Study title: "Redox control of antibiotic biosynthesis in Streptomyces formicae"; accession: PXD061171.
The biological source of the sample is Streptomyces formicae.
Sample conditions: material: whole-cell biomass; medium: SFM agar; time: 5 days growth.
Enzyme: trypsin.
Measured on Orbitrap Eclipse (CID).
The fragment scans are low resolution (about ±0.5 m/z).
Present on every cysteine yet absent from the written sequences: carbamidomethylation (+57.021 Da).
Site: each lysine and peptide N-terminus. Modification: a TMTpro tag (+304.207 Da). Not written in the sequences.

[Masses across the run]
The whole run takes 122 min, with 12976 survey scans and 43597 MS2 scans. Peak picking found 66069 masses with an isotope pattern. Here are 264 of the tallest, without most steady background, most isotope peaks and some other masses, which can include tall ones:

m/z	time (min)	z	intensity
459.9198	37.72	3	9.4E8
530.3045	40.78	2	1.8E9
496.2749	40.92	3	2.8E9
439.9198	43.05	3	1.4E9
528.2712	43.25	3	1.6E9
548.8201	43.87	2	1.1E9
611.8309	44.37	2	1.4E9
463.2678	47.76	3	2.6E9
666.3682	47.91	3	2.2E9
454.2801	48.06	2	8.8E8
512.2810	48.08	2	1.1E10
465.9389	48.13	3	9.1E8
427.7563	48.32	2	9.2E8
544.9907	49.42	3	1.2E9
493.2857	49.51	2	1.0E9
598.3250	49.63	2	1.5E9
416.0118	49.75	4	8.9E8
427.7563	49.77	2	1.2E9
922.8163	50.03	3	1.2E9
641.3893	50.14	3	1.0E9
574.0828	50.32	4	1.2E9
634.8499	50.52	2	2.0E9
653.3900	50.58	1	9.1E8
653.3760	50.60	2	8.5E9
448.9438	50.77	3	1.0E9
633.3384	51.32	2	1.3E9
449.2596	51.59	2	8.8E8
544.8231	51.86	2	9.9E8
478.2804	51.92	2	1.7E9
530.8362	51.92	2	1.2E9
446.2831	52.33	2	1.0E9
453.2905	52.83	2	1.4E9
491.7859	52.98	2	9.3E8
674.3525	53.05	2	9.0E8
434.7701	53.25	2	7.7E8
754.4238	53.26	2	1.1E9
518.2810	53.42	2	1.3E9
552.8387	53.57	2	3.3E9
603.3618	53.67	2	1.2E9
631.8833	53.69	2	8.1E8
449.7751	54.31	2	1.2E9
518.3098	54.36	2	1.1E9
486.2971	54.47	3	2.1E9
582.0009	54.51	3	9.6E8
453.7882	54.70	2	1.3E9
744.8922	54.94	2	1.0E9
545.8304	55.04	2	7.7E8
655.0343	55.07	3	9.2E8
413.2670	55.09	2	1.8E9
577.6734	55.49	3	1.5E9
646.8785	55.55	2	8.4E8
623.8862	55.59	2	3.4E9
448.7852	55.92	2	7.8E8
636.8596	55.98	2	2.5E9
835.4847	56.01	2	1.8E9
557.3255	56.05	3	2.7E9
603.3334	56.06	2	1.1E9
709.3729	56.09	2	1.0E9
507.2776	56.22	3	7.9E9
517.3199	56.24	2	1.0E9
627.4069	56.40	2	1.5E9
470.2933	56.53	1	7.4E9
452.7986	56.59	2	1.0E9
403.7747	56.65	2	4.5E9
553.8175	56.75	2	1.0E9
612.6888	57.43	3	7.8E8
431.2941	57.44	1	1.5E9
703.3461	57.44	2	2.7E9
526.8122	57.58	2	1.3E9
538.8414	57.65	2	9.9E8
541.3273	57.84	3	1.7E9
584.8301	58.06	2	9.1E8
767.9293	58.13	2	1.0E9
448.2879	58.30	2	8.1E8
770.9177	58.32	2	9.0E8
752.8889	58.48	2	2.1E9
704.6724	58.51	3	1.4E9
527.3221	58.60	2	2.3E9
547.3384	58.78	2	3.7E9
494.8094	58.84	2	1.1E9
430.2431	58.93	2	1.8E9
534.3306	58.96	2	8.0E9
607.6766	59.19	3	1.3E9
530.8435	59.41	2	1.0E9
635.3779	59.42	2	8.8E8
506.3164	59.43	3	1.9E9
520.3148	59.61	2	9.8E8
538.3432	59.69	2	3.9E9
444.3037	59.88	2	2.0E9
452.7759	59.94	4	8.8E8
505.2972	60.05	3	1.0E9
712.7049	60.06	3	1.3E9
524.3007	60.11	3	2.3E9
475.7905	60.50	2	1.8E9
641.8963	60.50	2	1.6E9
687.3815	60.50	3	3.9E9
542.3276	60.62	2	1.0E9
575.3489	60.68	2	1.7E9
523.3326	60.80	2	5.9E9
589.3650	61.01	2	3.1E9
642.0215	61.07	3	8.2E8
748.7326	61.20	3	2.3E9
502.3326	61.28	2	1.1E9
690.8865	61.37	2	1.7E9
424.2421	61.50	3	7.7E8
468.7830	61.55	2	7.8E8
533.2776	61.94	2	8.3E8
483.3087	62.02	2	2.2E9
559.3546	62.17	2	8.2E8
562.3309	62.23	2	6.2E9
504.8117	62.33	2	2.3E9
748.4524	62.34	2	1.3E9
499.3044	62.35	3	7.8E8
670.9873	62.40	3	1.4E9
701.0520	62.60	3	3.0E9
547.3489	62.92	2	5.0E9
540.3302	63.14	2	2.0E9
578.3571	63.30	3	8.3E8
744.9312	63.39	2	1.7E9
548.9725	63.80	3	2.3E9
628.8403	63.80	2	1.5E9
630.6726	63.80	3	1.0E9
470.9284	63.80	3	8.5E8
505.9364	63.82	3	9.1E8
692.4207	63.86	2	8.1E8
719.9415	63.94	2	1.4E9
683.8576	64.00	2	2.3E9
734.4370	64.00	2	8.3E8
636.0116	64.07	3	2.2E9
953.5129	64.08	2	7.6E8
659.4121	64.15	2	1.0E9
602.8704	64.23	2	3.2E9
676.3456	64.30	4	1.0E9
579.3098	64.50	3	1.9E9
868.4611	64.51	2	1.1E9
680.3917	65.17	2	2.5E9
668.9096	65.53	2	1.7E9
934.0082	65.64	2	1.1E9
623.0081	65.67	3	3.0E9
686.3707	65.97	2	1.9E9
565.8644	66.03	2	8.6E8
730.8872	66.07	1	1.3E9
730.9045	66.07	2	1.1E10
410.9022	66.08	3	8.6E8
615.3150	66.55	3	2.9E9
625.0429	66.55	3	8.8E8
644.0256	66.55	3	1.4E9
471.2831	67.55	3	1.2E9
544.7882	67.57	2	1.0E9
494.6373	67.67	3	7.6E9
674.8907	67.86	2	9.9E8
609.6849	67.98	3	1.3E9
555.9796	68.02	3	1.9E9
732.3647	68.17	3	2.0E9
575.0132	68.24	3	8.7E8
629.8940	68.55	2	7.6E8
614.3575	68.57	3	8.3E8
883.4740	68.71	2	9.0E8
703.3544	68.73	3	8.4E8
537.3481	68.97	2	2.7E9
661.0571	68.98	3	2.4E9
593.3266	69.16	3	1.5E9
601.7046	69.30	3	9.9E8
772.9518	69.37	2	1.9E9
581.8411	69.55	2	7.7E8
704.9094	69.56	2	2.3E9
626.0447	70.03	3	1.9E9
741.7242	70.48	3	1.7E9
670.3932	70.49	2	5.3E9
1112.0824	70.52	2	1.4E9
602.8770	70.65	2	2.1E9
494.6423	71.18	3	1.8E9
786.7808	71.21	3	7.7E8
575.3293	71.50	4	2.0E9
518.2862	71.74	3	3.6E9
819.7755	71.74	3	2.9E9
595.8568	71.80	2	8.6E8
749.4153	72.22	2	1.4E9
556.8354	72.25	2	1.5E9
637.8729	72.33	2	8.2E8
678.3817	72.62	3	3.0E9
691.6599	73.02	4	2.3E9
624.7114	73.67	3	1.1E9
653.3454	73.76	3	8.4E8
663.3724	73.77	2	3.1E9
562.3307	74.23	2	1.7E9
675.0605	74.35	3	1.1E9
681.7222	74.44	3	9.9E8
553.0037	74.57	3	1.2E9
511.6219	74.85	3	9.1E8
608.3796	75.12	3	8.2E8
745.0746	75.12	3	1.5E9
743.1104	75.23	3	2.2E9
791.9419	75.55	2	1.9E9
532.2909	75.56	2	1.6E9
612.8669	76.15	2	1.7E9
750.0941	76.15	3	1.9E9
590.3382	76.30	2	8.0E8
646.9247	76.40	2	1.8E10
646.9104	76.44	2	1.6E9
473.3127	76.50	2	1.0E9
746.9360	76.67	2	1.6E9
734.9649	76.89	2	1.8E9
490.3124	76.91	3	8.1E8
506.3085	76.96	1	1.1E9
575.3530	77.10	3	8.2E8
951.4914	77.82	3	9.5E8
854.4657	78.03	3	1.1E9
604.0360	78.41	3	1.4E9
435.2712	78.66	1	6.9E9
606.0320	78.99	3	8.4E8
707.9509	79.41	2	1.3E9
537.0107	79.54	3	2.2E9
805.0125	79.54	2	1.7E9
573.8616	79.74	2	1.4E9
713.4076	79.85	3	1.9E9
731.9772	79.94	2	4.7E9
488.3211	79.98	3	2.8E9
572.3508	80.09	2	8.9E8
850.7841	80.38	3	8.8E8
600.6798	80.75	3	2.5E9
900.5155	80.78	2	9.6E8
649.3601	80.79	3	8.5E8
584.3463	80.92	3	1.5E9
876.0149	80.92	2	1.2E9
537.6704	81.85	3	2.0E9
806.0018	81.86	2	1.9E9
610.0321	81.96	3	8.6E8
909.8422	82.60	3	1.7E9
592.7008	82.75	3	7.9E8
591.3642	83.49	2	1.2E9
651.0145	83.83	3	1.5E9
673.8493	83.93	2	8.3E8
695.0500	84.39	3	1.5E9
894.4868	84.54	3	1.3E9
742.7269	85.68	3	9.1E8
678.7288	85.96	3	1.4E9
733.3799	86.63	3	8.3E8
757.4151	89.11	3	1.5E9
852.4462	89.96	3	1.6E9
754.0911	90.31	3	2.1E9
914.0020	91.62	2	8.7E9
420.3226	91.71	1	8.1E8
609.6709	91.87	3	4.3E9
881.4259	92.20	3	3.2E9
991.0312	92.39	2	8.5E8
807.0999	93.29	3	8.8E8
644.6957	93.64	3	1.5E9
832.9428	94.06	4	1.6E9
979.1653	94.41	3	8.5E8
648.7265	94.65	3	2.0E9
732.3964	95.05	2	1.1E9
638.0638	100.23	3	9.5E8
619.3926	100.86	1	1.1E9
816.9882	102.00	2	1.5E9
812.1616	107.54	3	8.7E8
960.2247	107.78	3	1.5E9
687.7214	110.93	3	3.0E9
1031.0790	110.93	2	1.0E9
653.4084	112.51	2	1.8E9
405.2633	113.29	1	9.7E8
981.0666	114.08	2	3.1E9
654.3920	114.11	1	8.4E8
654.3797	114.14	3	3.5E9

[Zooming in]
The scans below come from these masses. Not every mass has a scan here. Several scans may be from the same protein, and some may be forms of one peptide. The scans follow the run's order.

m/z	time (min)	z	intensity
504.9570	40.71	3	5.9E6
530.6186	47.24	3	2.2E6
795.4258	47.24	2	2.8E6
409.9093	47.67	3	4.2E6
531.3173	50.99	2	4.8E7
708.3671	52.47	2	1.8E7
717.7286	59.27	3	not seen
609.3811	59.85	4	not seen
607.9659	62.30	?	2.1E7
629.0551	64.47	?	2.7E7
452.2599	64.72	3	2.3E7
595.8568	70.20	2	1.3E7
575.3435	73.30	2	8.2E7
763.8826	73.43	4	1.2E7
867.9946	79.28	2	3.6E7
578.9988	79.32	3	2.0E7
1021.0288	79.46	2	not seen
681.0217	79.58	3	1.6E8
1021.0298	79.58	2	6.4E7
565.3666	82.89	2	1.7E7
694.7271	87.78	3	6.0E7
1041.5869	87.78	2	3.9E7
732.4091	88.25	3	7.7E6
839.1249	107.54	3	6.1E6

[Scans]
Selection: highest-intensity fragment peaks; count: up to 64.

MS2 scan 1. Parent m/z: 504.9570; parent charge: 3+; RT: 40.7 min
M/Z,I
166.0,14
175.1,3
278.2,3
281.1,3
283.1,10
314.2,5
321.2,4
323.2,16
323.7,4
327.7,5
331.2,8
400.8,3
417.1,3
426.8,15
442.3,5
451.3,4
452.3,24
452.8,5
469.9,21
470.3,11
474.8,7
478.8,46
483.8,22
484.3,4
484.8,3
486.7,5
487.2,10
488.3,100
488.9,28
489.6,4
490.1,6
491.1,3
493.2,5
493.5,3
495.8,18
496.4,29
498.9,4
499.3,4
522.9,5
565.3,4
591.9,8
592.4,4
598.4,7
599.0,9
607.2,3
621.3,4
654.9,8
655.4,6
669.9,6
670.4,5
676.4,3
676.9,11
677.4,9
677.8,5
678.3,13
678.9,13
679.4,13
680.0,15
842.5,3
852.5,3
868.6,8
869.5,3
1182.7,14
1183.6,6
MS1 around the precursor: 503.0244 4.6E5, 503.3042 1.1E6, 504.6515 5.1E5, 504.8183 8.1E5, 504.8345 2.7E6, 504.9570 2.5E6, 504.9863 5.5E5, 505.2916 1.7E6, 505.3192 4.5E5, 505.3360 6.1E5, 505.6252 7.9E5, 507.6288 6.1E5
ID: HLVVDQADRR (confidence 0.98)
From: Nudix hydrolase domain-containing protein (KY5_7331c, A0A291QKW1)
Annotated peaks: 175.1 y1 | 331.2 y2 | 166.0 y2(2+) | 323.2 y5(2+) | 442.3 b1 | 278.2 b2(2+) | 868.6 b5 | 1182.7 b8 | 591.9 b8(2+) | 669.9 b9(2+) | 869.5 b5 isotope | 1183.6 b8 isotope

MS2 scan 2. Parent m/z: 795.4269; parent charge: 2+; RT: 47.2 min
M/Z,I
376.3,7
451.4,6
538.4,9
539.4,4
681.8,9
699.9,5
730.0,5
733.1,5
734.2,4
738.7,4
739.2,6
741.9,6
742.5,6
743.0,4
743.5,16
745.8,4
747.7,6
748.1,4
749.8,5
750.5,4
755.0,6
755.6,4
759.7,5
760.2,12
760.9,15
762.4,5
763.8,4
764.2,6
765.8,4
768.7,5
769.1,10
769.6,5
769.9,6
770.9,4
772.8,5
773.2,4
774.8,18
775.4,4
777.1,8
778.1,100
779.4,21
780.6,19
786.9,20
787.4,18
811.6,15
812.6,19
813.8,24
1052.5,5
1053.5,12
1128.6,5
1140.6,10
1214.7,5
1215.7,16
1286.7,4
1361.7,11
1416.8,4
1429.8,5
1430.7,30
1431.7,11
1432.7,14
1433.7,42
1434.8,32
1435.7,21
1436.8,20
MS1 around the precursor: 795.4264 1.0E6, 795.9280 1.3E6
ID: ASSNDCLSK (confidence 0.90)
From: Phosphate ABC transporter, periplasmic phosphate-binding protein PstS (KY5_4269c, A0A291QCR3)
Annotated peaks: 451.4 y1 | 538.4 y2 | 811.6 y4 | 1214.7 y8 | 376.3 b1 | 779.4 b5 | 1052.5 b7 | 762.4 b5-17 | 539.4 y2 isotope

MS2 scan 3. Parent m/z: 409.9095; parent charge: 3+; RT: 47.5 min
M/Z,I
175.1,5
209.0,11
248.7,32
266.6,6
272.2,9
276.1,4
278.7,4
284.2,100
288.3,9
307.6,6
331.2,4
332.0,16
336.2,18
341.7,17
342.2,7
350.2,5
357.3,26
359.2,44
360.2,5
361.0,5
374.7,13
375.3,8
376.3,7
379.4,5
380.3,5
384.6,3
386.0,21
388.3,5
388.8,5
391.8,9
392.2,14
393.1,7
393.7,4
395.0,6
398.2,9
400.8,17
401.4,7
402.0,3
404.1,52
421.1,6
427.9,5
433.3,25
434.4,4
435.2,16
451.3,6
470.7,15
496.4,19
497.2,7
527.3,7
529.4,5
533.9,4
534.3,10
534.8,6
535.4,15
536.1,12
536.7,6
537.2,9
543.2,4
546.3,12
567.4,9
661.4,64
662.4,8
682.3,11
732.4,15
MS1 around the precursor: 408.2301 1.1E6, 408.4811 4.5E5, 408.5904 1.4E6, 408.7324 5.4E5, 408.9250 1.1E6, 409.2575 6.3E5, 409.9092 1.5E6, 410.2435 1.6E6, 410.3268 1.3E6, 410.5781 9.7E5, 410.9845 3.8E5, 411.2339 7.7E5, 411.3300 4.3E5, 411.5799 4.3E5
ID: AGIDAHALR (confidence 0.99)
From: Malonyl CoA-acyl carrier protein transacylase (KY5_7335, A0A291QLL4)
Annotated peaks: 175.1 y1 | 288.3 y2 | 359.2 y3 | 496.4 y4 | 248.7 y4(2+) | 567.4 y5 | 284.2 y5(2+) | 682.3 y6 | 341.7 y6(2+) | 398.2 y7(2+) | 433.3 b2 | 546.3 b3 | 661.4 b4 | 331.2 b4(2+) | 732.4 b5 | 435.2 b6(2+) | 470.7 b7(2+) | 527.3 b8(2+) | 404.1 prec-18(3+) | 360.2 y3 isotope | 434.4 b2 isotope | 497.2 y4 isotope | 662.4 b4 isotope

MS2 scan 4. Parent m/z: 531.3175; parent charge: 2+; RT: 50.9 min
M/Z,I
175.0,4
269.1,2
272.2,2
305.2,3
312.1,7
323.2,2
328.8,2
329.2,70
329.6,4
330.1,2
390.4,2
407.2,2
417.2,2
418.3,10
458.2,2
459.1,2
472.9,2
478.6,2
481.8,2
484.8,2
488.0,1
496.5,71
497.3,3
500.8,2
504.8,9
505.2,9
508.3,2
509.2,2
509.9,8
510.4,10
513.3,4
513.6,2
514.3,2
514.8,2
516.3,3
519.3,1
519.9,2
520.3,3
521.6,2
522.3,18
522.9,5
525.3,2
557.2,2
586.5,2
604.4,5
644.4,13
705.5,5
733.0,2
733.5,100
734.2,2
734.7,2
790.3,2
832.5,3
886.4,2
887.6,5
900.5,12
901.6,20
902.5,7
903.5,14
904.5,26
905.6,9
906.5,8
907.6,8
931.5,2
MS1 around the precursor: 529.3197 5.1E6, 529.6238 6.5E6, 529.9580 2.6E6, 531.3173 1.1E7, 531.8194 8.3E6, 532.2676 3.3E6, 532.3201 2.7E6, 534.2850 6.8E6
ID: ISVEPGR (confidence 0.90)
From: Diaminopimelate decarboxylase (lysA, A0A291QFJ8)
Annotated peaks: 175.0 y1 | 329.2 y3 | 644.4 y6 | 418.3 b1 | 505.2 b2 | 604.4 b3 | 733.5 b4 | 887.6 b6 | 312.1 y3-17 | 390.4 a1 | 705.5 a4 | 522.3 prec-18(2+)

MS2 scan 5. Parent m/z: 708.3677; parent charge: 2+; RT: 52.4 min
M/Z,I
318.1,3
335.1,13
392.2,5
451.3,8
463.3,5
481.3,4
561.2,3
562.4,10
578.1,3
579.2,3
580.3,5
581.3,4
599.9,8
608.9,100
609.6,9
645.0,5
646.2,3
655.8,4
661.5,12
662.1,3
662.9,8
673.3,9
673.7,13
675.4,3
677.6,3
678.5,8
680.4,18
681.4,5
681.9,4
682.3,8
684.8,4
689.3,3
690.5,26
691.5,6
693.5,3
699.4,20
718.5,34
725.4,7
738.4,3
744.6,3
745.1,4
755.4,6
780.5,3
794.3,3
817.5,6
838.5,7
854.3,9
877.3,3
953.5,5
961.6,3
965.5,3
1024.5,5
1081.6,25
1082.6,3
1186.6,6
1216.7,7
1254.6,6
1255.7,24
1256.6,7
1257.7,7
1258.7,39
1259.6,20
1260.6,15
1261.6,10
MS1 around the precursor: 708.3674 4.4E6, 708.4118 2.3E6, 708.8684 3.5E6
ID: SAVYLNECR (confidence 0.99)
From: DNA polymerase III subunit alpha (KY5_2042c, A0A291Q5I5)
Annotated peaks: 335.1 y2 | 578.1 y4 | 854.3 y6 | 953.5 y7 | 1024.5 y8 | 392.2 b1 | 463.3 b2 | 562.4 b3 | 725.4 b4 | 838.5 b5 | 1081.6 b7 | 318.1 y2-17 | 561.2 y4-17 | 673.3 y5-18 | 699.4 prec-18(2+) | 1082.6 b7 isotope

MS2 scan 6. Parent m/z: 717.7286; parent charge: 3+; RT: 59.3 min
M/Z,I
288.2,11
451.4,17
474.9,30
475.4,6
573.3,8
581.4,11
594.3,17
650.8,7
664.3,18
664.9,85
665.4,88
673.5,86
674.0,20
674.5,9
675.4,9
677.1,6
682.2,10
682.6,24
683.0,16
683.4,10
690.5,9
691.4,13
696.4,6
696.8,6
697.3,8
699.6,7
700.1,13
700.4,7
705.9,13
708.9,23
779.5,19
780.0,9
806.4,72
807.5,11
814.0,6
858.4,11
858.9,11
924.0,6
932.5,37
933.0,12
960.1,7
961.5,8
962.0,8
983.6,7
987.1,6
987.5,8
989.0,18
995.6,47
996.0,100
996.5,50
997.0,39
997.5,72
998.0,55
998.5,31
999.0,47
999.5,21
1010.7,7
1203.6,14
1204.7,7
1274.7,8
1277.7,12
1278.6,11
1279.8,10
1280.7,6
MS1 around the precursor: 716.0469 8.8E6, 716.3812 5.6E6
ID: MSAPDQGPDKVELR (confidence 0.99)
From: Lipoprotein (KY5_4783, A0A291QDL8)
Annotated peaks: 288.2 y2 | 474.9 y5(2+) | 673.5 y9(2+) | 779.5 y11(2+) | 858.4 y13(2+) | 594.3 b3 | 691.4 b4 | 806.4 b5 | 1203.6 b9 | 932.5 b12(2+) | 989.0 b13(2+) | 664.3 y9-18(2+) | 807.5 b5 isotope | 1204.7 b9 isotope

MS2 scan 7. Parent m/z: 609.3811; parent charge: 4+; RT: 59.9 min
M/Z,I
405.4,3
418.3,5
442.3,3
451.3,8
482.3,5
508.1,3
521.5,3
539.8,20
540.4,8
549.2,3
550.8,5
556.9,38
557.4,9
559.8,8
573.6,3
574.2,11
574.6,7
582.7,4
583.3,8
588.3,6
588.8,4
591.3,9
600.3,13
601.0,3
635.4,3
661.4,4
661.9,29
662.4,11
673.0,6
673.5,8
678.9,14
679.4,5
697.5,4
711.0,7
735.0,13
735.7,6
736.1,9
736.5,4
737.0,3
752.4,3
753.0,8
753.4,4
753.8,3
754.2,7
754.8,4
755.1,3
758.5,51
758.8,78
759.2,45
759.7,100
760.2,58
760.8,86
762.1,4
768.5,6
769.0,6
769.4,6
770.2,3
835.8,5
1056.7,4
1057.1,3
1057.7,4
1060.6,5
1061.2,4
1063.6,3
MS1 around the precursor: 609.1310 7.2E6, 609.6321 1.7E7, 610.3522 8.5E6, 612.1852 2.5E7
ID: LLKDEDAGTKK (confidence 0.90)
From: Lipoprotein (KY5_4783, A0A291QDL8)
Annotated peaks: 451.3 y1 | 556.9 y5(2+) | 678.9 y7(2+) | 418.3 b1 | 539.8 b4(2+) | 661.9 b6(2+)

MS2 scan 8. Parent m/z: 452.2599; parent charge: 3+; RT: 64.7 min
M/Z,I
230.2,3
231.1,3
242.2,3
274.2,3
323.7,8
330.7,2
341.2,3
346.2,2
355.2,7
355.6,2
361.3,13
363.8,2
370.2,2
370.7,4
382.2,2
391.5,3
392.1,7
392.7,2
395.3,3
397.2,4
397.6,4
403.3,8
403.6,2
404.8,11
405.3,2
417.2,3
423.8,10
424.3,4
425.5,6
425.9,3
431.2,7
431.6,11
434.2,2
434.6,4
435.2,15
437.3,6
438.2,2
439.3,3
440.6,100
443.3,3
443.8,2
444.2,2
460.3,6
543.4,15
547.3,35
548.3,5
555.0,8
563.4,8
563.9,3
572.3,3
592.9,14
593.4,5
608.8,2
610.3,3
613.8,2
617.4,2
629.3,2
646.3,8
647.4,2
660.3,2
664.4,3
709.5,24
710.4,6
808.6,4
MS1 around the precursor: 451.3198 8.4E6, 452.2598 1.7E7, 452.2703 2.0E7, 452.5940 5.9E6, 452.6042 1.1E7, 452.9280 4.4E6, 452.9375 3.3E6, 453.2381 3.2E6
ID: LEVPEGPGPR (confidence 0.30)
From: Siderophore biosynthesis non-ribosomal peptide synthetase modules, Bacillibactin synthetase component F (KY5_0658c, A0A291Q2G9), if the peptide is right
Annotated peaks: 709.5 y7 | 808.6 y8 | 404.8 y8(2+) | 547.3 b2 | 646.3 b3 | 548.3 b2 isotope | 647.4 b3 isotope | 710.4 y7 isotope

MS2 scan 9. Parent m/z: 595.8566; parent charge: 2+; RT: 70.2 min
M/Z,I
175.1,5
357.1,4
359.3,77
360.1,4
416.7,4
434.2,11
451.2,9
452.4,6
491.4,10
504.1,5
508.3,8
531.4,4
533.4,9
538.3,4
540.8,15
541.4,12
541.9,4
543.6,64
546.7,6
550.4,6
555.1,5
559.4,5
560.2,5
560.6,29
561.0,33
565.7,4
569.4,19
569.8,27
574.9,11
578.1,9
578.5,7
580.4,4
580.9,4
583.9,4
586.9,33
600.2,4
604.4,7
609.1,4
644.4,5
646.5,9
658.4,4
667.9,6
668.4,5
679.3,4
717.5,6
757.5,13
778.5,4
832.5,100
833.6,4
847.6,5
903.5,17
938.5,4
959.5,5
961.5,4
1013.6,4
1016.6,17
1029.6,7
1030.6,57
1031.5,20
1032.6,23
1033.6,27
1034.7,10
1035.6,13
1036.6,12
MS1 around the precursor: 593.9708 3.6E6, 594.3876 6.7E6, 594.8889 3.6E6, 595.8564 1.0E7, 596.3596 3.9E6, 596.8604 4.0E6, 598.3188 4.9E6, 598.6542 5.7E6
ID: EVLADALR (confidence 0.99)
From: Malonyl CoA-acyl carrier protein transacylase (KY5_7335, A0A291QLL4)
Annotated peaks: 175.1 y1 | 359.3 y3 | 658.4 y6 | 757.5 y7 | 434.2 b1 | 533.4 b2 | 646.5 b3 | 717.5 b4 | 832.5 b5 | 903.5 b6 | 1016.6 b7 | 586.9 prec-18(2+) | 360.1 y3 isotope | 833.6 b5 isotope

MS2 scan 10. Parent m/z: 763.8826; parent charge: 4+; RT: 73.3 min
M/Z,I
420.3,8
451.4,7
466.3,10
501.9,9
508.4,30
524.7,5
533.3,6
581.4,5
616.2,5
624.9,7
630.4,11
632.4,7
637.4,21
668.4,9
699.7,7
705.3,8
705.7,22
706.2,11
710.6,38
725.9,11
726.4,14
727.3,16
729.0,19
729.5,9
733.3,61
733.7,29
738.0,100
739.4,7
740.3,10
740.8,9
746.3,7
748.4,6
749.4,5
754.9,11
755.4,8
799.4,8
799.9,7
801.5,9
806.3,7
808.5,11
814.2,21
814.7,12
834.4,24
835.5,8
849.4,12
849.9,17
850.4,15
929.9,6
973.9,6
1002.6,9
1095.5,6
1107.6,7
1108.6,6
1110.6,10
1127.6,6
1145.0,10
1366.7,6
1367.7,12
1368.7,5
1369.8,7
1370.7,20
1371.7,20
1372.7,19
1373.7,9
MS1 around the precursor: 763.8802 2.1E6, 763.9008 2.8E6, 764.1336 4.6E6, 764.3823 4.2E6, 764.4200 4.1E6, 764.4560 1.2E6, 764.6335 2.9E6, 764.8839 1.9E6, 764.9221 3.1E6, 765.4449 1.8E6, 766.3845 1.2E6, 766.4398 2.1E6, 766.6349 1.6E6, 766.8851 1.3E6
ID: no reliable match

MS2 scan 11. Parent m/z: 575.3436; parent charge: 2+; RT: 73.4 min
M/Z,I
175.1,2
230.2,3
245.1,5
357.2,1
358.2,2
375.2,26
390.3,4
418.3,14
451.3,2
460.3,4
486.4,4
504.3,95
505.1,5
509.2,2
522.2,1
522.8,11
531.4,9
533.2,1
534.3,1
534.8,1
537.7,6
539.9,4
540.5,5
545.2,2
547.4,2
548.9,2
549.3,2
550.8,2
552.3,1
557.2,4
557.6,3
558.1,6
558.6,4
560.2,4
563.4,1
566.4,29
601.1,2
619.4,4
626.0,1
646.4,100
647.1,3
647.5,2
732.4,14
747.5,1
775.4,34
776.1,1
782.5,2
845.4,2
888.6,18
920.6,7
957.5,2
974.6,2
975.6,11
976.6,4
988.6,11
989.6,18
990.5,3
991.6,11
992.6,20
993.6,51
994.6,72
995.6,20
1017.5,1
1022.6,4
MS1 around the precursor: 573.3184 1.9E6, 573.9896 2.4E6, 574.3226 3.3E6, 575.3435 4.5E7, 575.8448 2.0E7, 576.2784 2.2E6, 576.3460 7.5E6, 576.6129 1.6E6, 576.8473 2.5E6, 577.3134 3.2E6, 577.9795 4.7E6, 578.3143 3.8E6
ID: LIDELSR (confidence 0.99)
From: Putative oxidoreductase (KY5_3731c, A0A291QAM4)
Annotated peaks: 175.1 y1 | 375.2 y3 | 504.3 y4 | 619.4 y5 | 732.4 y6 | 418.3 b1 | 531.4 b2 | 646.4 b3 | 775.4 b4 | 888.6 b5 | 975.6 b6 | 245.1 y2-17 | 358.2 y3-17 | 486.4 y4-18 | 957.5 b6-18 | 390.3 a1 | 566.4 prec-18(2+) | 505.1 y4 isotope | 976.6 b6 isotope

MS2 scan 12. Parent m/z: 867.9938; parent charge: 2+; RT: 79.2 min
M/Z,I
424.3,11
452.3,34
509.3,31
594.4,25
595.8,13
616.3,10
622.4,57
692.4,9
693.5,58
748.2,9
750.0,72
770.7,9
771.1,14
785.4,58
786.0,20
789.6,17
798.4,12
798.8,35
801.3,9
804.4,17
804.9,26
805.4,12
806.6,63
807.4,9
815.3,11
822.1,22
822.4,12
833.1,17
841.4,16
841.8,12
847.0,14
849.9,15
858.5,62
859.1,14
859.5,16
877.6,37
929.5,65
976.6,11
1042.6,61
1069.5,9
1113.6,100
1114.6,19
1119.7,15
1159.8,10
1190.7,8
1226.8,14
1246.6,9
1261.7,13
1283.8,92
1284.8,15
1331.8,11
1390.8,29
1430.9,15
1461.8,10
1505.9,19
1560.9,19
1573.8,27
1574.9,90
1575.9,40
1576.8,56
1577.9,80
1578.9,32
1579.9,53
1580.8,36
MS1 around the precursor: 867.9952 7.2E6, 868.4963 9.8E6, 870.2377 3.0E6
ID: FGIALAGGQAAEAVR (confidence 0.60); or FGLALAGGQAAEAVR (confidence 0.35)
These differ only by I and L, which have the same mass.
From: Diaminopimelate decarboxylase (lysA, A0A291QFJ8)
Annotated peaks under the best match: 616.3 y6 | 858.5 y9 | 929.5 y10 | 1042.6 y11 | 1113.6 y12 | 1226.8 y13 | 1283.8 y14 | 452.3 b1 | 509.3 b2 | 622.4 b3 | 693.5 b4 | 806.6 b5 | 877.6 b6 | 1119.7 b9 | 1190.7 b10 | 1261.7 b11 | 1390.8 b12 | 1461.8 b13 | 1560.9 b14 | 841.4 y9-17 | 424.3 a1 | 594.4 a3 | 859.1 prec-18(2+) | 807.4 b5 isotope | 1114.6 y12 isotope | 1284.8 y14 isotope

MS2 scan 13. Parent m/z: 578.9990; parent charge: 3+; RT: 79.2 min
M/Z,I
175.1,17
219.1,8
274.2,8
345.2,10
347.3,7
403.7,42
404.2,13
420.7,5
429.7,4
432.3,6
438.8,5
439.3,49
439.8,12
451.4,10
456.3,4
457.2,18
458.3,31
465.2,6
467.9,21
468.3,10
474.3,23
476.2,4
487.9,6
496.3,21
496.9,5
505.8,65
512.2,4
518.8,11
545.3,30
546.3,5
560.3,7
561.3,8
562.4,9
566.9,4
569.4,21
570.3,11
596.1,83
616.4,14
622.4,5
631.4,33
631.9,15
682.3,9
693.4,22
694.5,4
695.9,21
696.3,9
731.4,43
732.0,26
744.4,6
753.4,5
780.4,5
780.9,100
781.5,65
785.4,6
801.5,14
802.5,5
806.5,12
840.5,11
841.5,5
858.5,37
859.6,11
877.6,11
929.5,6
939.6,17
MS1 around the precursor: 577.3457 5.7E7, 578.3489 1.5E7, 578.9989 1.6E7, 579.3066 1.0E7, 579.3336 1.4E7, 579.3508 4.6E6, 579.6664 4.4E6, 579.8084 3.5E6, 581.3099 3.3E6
ID: FGIALAGGQAAEAVR (confidence 0.60); or FGLALAGGQAAEAVR (confidence 0.35)
These differ only by I and L, which have the same mass.
From: Diaminopimelate decarboxylase (lysA, A0A291QFJ8)
Annotated peaks under the best match: 175.1 y1 | 274.2 y2 | 345.2 y3 | 474.3 y4 | 545.3 y5 | 616.4 y6 | 744.4 y7 | 801.5 y8 | 858.5 y9 | 429.7 y9(2+) | 929.5 y10 | 465.2 y10(2+) | 622.4 b3 | 693.4 b4 | 806.5 b5 | 877.6 b6 | 439.3 b6(2+) | 467.9 b7(2+) | 496.3 b8(2+) | 560.3 b9(2+) | 596.1 b10(2+) | 631.4 b11(2+) | 695.9 b12(2+) | 731.4 b13(2+) | 780.9 b14(2+) | 457.2 y4-17 | 840.5 y9-18 | 420.7 y9-18(2+) | 546.3 y5 isotope | 694.5 b4 isotope | 802.5 y8 isotope

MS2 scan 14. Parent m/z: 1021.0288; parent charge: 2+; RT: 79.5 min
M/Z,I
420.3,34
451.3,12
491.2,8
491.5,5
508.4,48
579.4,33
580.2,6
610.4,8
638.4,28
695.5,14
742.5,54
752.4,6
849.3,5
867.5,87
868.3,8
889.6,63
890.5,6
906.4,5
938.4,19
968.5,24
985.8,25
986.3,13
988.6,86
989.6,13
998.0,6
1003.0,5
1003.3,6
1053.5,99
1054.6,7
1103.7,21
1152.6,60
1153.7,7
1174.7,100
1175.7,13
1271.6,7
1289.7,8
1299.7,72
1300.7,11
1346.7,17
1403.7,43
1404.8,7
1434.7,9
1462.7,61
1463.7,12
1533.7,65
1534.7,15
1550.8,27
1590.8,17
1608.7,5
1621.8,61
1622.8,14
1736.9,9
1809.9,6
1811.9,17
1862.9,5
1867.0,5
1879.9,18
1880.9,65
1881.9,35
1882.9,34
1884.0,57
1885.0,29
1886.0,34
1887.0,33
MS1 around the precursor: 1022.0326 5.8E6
ID: DAFGGDADVFYAGK (confidence 0.99)
From: Diaminopimelate decarboxylase (lysA, A0A291QFJ8)
Annotated peaks: 451.3 y1 | 508.4 y2 | 579.4 y3 | 742.5 y4 | 889.6 y5 | 988.6 y6 | 1103.7 y7 | 1174.7 y8 | 1289.7 y9 | 1346.7 y10 | 1403.7 y11 | 1550.8 y12 | 1621.8 y13 | 420.3 b1 | 491.2 b2 | 638.4 b3 | 695.5 b4 | 752.4 b5 | 867.5 b6 | 938.4 b7 | 1053.5 b8 | 1152.6 b9 | 1299.7 b10 | 1462.7 b11 | 1533.7 b12 | 1590.8 b13 | 849.3 b6-18 | 610.4 a3 | 1434.7 a11 | 580.2 y3 isotope | 868.3 b6 isotope | 890.5 y5 isotope | 989.6 y6 isotope | 1054.6 b8 isotope | 1153.7 b9 isotope | 1175.7 y8 isotope | 1300.7 b10 isotope | 1404.8 y11 isotope | 1463.7 b11 isotope | 1534.7 b12 isotope | 1622.8 y13 isotope

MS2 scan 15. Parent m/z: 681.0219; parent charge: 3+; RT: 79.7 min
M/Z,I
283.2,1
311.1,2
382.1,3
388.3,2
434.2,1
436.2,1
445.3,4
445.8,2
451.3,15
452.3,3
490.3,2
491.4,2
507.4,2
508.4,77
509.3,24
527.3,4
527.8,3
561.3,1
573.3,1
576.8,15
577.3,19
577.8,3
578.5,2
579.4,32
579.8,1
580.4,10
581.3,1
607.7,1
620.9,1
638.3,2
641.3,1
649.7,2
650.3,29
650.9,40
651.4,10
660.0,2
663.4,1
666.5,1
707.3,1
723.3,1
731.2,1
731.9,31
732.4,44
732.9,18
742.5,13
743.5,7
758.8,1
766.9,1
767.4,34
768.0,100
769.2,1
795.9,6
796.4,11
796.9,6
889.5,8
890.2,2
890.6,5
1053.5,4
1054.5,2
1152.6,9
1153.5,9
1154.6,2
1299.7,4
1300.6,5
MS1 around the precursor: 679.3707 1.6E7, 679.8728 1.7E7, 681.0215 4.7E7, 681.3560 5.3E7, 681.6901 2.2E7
Same neutral mass as scan 14, at another charge and at about the same time. Shared peaks include that scan's b8, b9, b10, y1, y2, y3, y4 and y5.
ID: DAFGGDADVFYAGK (confidence 0.99)
From: Diaminopimelate decarboxylase (lysA, A0A291QFJ8)
Annotated peaks: 451.3 y1 | 508.4 y2 | 579.4 y3 | 742.5 y4 | 889.5 y5 | 445.3 y5(2+) | 1053.5 b8 | 527.3 b8(2+) | 1152.6 b9 | 576.8 b9(2+) | 1299.7 b10 | 650.3 b10(2+) | 731.9 b11(2+) | 767.4 b12(2+) | 796.4 b13(2+) | 452.3 y1 isotope | 509.3 y2 isotope | 743.5 y4 isotope | 1054.5 b8 isotope

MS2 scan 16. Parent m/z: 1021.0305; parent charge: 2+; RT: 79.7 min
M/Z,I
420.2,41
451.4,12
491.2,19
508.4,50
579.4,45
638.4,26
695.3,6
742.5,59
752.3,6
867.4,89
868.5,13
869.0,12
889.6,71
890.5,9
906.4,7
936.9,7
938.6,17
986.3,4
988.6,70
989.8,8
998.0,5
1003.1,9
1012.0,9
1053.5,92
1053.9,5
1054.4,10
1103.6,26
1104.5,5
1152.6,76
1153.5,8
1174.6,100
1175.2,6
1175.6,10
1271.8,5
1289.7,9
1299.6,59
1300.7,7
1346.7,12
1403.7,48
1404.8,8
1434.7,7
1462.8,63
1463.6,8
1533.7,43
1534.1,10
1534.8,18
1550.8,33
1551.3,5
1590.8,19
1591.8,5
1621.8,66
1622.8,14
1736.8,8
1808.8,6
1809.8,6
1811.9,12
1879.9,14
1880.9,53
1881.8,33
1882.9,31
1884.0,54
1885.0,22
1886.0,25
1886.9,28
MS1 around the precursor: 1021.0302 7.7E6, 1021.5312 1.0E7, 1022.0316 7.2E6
The same neutral mass as scan 15, in a different charge state and at about the same time. Recurring here: that scan's b8, b9, b10, y1, y2, y3, y4 and y5.
ID: DAFGGDADVFYAGK (confidence 0.99)
From: Diaminopimelate decarboxylase (lysA, A0A291QFJ8)
Annotated peaks: 451.4 y1 | 508.4 y2 | 579.4 y3 | 742.5 y4 | 889.6 y5 | 988.6 y6 | 1103.6 y7 | 1174.6 y8 | 1289.7 y9 | 1346.7 y10 | 1403.7 y11 | 1550.8 y12 | 1621.8 y13 | 420.2 b1 | 491.2 b2 | 638.4 b3 | 695.3 b4 | 752.3 b5 | 867.4 b6 | 938.6 b7 | 1053.5 b8 | 1152.6 b9 | 1299.6 b10 | 1462.8 b11 | 1533.7 b12 | 1590.8 b13 | 1434.7 a11 | 1012.0 prec-18(2+) | 868.5 b6 isotope | 890.5 y5 isotope | 989.8 y6 isotope | 1104.5 y7 isotope | 1153.5 b9 isotope | 1300.7 b10 isotope | 1404.8 y11 isotope | 1463.6 b11 isotope | 1591.8 b13 isotope | 1622.8 y13 isotope

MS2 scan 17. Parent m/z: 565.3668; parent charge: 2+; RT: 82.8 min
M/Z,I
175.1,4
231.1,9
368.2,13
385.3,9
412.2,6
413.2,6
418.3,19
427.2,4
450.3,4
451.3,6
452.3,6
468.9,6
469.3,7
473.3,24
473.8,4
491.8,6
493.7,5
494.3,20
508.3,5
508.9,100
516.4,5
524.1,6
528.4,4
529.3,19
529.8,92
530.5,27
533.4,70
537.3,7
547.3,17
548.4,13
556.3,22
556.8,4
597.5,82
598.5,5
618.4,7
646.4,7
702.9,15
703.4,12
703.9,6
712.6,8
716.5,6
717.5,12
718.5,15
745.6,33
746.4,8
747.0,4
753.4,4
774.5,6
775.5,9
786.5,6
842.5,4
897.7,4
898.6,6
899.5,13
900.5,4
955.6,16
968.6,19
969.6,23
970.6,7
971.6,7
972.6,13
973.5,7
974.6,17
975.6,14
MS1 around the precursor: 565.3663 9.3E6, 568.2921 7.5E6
ID: LDLVPLR (confidence 0.95)
From: N-acetyltransferase domain-containing protein (KY5_0319, A0A291Q1F4)
Annotated peaks: 175.1 y1 | 385.3 y3 | 597.5 y5 | 712.6 y6 | 418.3 b1 | 533.4 b2 | 646.4 b3 | 745.6 b4 | 842.5 b5 | 955.6 b6 | 368.2 y3-17 | 618.4 a3 | 717.5 a4 | 556.3 prec-18(2+) | 598.5 y5 isotope | 746.4 b4 isotope

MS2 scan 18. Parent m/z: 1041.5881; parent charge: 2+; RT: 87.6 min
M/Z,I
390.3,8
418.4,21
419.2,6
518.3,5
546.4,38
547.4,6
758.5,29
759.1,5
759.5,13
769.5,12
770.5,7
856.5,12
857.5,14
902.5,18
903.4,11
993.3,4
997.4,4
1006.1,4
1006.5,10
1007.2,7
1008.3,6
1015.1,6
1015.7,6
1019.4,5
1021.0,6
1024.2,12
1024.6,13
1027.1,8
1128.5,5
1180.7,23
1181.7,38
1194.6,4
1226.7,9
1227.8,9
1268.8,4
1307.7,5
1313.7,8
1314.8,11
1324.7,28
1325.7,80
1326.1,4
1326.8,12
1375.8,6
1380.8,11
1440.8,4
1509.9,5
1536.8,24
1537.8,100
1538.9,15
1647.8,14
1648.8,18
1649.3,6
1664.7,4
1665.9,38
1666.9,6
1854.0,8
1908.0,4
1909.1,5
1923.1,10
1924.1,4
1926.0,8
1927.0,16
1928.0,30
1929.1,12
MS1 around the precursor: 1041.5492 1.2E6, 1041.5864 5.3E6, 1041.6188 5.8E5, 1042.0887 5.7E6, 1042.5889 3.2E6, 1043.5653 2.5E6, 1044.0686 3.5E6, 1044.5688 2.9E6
ID: IQPDGSPQVSPVWVLR (confidence 0.99)
From: Putative oxidoreductase (KY5_3731c, A0A291QAM4)
Annotated peaks: 769.5 y6 | 856.5 y7 | 1180.7 y10 | 1324.7 y12 | 1536.8 y14 | 1664.7 y15 | 418.4 b1 | 546.4 b2 | 758.5 b4 | 902.5 b6 | 1226.7 b9 | 1313.7 b10 | 1509.9 b12 | 1908.0 b15 | 1307.7 y12-17 | 1647.8 y15-17 | 390.3 a1 | 518.3 a2 | 419.2 b1 isotope | 547.4 b2 isotope | 770.5 y6 isotope | 903.4 b6 isotope | 1648.8 y15-17 isotope | 1909.1 b15 isotope

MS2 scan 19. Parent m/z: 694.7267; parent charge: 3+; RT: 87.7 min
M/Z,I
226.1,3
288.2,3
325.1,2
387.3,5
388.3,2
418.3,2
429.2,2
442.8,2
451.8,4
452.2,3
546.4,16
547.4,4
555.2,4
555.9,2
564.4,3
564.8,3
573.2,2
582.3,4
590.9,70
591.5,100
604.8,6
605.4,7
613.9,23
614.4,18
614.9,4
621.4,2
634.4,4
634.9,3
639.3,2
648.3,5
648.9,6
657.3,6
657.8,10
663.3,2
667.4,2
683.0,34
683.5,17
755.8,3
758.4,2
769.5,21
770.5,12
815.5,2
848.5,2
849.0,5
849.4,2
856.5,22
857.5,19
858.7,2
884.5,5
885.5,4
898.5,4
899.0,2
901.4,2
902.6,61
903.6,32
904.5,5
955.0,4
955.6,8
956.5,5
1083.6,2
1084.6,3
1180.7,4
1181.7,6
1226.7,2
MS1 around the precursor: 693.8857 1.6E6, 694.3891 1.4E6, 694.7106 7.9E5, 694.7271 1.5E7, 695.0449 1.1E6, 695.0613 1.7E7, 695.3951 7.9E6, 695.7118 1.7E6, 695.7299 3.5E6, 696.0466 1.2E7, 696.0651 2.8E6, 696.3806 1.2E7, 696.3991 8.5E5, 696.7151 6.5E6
The same neutral mass as scan 18, at another charge and at about the same time. Shared peaks include scan 18's b1, b2, b4, b6, b9, y6, y7 and y10.
ID: IQPDGSPQVSPVWVLR (confidence 0.99)
From: Putative oxidoreductase (KY5_3731c, A0A291QAM4)
Annotated peaks: 288.2 y2 | 387.3 y3 | 769.5 y6 | 856.5 y7 | 955.6 y8 | 1083.6 y9 | 1180.7 y10 | 590.9 y10(2+) | 634.4 y11(2+) | 418.3 b1 | 546.4 b2 | 758.4 b4 | 815.5 b5 | 902.6 b6 | 564.4 b8(2+) | 1226.7 b9 | 613.9 b9(2+) | 657.8 b10(2+) | 848.5 b13(2+) | 884.5 b6-18 | 547.4 b2 isotope | 770.5 y6 isotope | 903.6 b6 isotope | 956.5 y8 isotope

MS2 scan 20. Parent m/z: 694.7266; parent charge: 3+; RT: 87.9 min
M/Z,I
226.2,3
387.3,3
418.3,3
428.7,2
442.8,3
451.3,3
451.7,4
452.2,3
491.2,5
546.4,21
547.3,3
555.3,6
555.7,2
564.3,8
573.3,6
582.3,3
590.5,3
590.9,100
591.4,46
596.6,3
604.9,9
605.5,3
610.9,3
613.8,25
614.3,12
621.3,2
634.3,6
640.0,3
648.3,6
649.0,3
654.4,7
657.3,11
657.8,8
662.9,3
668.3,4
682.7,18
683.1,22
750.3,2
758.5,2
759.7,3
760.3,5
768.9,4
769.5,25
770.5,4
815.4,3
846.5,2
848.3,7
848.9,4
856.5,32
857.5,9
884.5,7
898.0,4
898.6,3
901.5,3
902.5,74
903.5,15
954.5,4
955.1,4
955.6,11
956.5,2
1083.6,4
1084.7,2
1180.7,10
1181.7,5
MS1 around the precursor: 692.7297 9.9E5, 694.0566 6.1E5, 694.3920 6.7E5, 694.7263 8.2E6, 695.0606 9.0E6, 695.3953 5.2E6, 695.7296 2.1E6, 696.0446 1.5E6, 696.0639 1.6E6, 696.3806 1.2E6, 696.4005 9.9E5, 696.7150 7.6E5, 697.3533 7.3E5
Same precursor as scan 19 and at about the same time. Shared peaks include that scan's b9(2+), y3, y6, y7, y8, y9, y10 and y10(2+).
ID: IQPDGSPQVSPVWVLR (confidence 0.99)
From: Putative oxidoreductase (KY5_3731c, A0A291QAM4)
Annotated peaks: 387.3 y3 | 573.3 y4 | 769.5 y6 | 856.5 y7 | 955.6 y8 | 1083.6 y9 | 1180.7 y10 | 590.9 y10(2+) | 662.9 y12(2+) | 768.9 y14(2+) | 418.3 b1 | 546.4 b2 | 758.5 b4 | 815.4 b5 | 902.5 b6 | 564.3 b8(2+) | 613.8 b9(2+) | 657.3 b10(2+) | 898.0 b14(2+) | 954.5 b15(2+) | 884.5 b6-18 | 604.9 b9-18(2+) | 547.3 b2 isotope | 770.5 y6 isotope | 857.5 y7 isotope | 903.5 b6 isotope | 956.5 y8 isotope | 1084.7 y9 isotope | 1181.7 y10 isotope

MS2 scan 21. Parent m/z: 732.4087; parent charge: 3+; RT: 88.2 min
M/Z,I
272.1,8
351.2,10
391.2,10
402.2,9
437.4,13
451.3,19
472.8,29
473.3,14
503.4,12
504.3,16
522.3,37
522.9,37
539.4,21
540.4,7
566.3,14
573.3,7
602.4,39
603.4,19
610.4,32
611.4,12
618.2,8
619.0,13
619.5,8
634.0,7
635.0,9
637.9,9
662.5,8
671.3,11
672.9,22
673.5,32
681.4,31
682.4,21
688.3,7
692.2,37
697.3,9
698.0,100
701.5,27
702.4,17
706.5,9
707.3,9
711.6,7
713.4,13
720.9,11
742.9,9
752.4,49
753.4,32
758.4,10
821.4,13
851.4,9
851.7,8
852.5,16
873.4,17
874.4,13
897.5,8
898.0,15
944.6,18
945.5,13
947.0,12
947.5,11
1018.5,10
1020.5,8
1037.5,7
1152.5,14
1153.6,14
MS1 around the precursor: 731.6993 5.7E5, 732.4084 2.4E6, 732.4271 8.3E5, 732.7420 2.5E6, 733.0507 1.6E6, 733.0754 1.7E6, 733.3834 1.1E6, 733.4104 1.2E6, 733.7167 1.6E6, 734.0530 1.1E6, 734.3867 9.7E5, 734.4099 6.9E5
ID: VVVVGDAVDDAVAAAHVGAR (confidence 0.99)
From: Putative phosphatase (KY5_3166c, A0A291Q9S3)
Annotated peaks: 402.2 y4 | 539.4 y5 | 610.4 y6 | 681.4 y7 | 752.4 y8 | 851.4 y9 | 1037.5 y11 | 1152.5 y12 | 503.4 b2 | 602.4 b3 | 701.5 b4 | 873.4 b6 | 944.6 b7 | 672.9 b11(2+) | 898.0 b16(2+) | 947.0 b17(2+) | 1020.5 y11-17 | 713.4 b12-18(2+) | 522.3 y5-17 or b8(2+) | 758.4 b13(2+) or b5 | 540.4 y5 isotope | 603.4 b3 isotope | 611.4 y6 isotope | 945.5 b7 isotope

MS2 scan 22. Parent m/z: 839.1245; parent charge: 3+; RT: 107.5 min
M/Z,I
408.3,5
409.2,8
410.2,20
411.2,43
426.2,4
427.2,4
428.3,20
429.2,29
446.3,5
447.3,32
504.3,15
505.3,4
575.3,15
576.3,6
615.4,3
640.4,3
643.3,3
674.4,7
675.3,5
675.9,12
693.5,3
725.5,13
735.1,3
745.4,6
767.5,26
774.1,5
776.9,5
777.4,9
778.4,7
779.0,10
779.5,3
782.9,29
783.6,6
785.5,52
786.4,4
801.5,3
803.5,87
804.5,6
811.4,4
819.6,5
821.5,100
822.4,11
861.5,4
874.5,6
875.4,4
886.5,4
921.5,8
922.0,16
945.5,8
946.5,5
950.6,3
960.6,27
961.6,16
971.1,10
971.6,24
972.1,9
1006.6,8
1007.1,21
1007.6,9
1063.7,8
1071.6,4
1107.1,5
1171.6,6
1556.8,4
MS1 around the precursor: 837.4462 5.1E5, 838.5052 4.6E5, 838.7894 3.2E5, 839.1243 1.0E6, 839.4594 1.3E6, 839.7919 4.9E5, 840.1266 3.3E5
ID: SLEVAGVPVVDSLAEAVAEAER (confidence 0.90)
From: Putative phosphatase (KY5_3166c, A0A291Q9S3)
Annotated peaks: 504.3 y4 | 575.3 y5 | 674.4 y6 | 745.4 y7 | 874.5 y8 | 945.5 y9 | 861.5 b6 | 960.6 b7 | 785.5 b13(2+) | 821.5 b14(2+) | 921.5 b16(2+) | 971.1 b17(2+) | 776.9 b13-18(2+) | 576.3 y5 isotope | 875.4 y8 isotope | 946.5 y9 isotope | 961.6 b7 isotope

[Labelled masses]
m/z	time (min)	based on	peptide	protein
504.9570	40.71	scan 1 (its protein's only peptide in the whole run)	HLVVDQADRR	Nudix hydrolase domain-containing protein (A0A291QKW1) (rests on one peptide)
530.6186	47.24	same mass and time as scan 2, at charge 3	ASSNDCLSK	Phosphate ABC transporter, periplasmic phosphate-binding protein PstS (A0A291QCR3)
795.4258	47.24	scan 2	ASSNDCLSK	Phosphate ABC transporter, periplasmic phosphate-binding protein PstS (A0A291QCR3)
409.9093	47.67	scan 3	AGIDAHALR	Malonyl CoA-acyl carrier protein transacylase (A0A291QLL4)
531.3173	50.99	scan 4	ISVEPGR	lysA
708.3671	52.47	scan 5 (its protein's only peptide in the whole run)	SAVYLNECR	DNA polymerase III subunit alpha (A0A291Q5I5) (rests on one peptide)
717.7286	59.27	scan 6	MSAPDQGPDKVELR	Lipoprotein (A0A291QDL8)
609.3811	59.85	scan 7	LLKDEDAGTKK	Lipoprotein (A0A291QDL8)
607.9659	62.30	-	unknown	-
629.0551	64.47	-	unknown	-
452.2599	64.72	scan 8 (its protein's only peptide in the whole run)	LEVPEGPGPR (only a guess)	Siderophore biosynthesis non-ribosomal peptide synthetase modules, Bacillibactin synthetase component F (A0A291Q2G9), if the peptide is right (rests on one peptide)
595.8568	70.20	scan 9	EVLADALR	Malonyl CoA-acyl carrier protein transacylase (A0A291QLL4)
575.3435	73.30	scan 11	LIDELSR	Putative oxidoreductase (A0A291QAM4)
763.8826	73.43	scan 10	unknown	-
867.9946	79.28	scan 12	FGIALAGGQAAEAVR (I or L uncertain)	lysA
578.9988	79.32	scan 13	FGIALAGGQAAEAVR (I or L uncertain)	lysA
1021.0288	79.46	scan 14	DAFGGDADVFYAGK	lysA
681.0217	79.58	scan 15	DAFGGDADVFYAGK	lysA
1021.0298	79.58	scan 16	DAFGGDADVFYAGK	lysA
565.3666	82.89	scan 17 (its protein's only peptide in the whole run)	LDLVPLR	N-acetyltransferase domain-containing protein (A0A291Q1F4) (rests on one peptide)
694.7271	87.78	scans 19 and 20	IQPDGSPQVSPVWVLR	Putative oxidoreductase (A0A291QAM4)
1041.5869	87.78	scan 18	IQPDGSPQVSPVWVLR	Putative oxidoreductase (A0A291QAM4)
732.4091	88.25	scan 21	VVVVGDAVDDAVAAAHVGAR	Putative phosphatase (A0A291Q9S3)
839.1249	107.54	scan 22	SLEVAGVPVVDSLAEAVAEAER	Putative phosphatase (A0A291Q9S3)

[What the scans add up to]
- Scans 3 and 9: 2 peptides of Malonyl CoA-acyl carrier protein transacylase (KY5_7335, A0A291QLL4). These scans cover residues 1659-1667 and 4046-4053 of its 6379 residues.
- Scans 4, 12, 13, 14, 15 and 16: 3 peptides of Diaminopimelate decarboxylase (lysA, A0A291QFJ8). These scans cover residues 83-96, 207-221 and 317-323 of its 463 residues.
- Scans 6 and 7: 2 peptides of Lipoprotein (KY5_4783, A0A291QDL8). These scans cover residues 91-104 and 196-206 of its 284 residues.
- Scans 11, 18, 19 and 20: 2 peptides of Putative oxidoreductase (KY5_3731c, A0A291QAM4). These scans cover residues 24-39 and 94-100 of its 134 residues.
- Scans 21 and 22: 2 peptides of Putative phosphatase (KY5_3166c, A0A291Q9S3). These scans cover residues 167-186 and 199-220 of its 223 residues.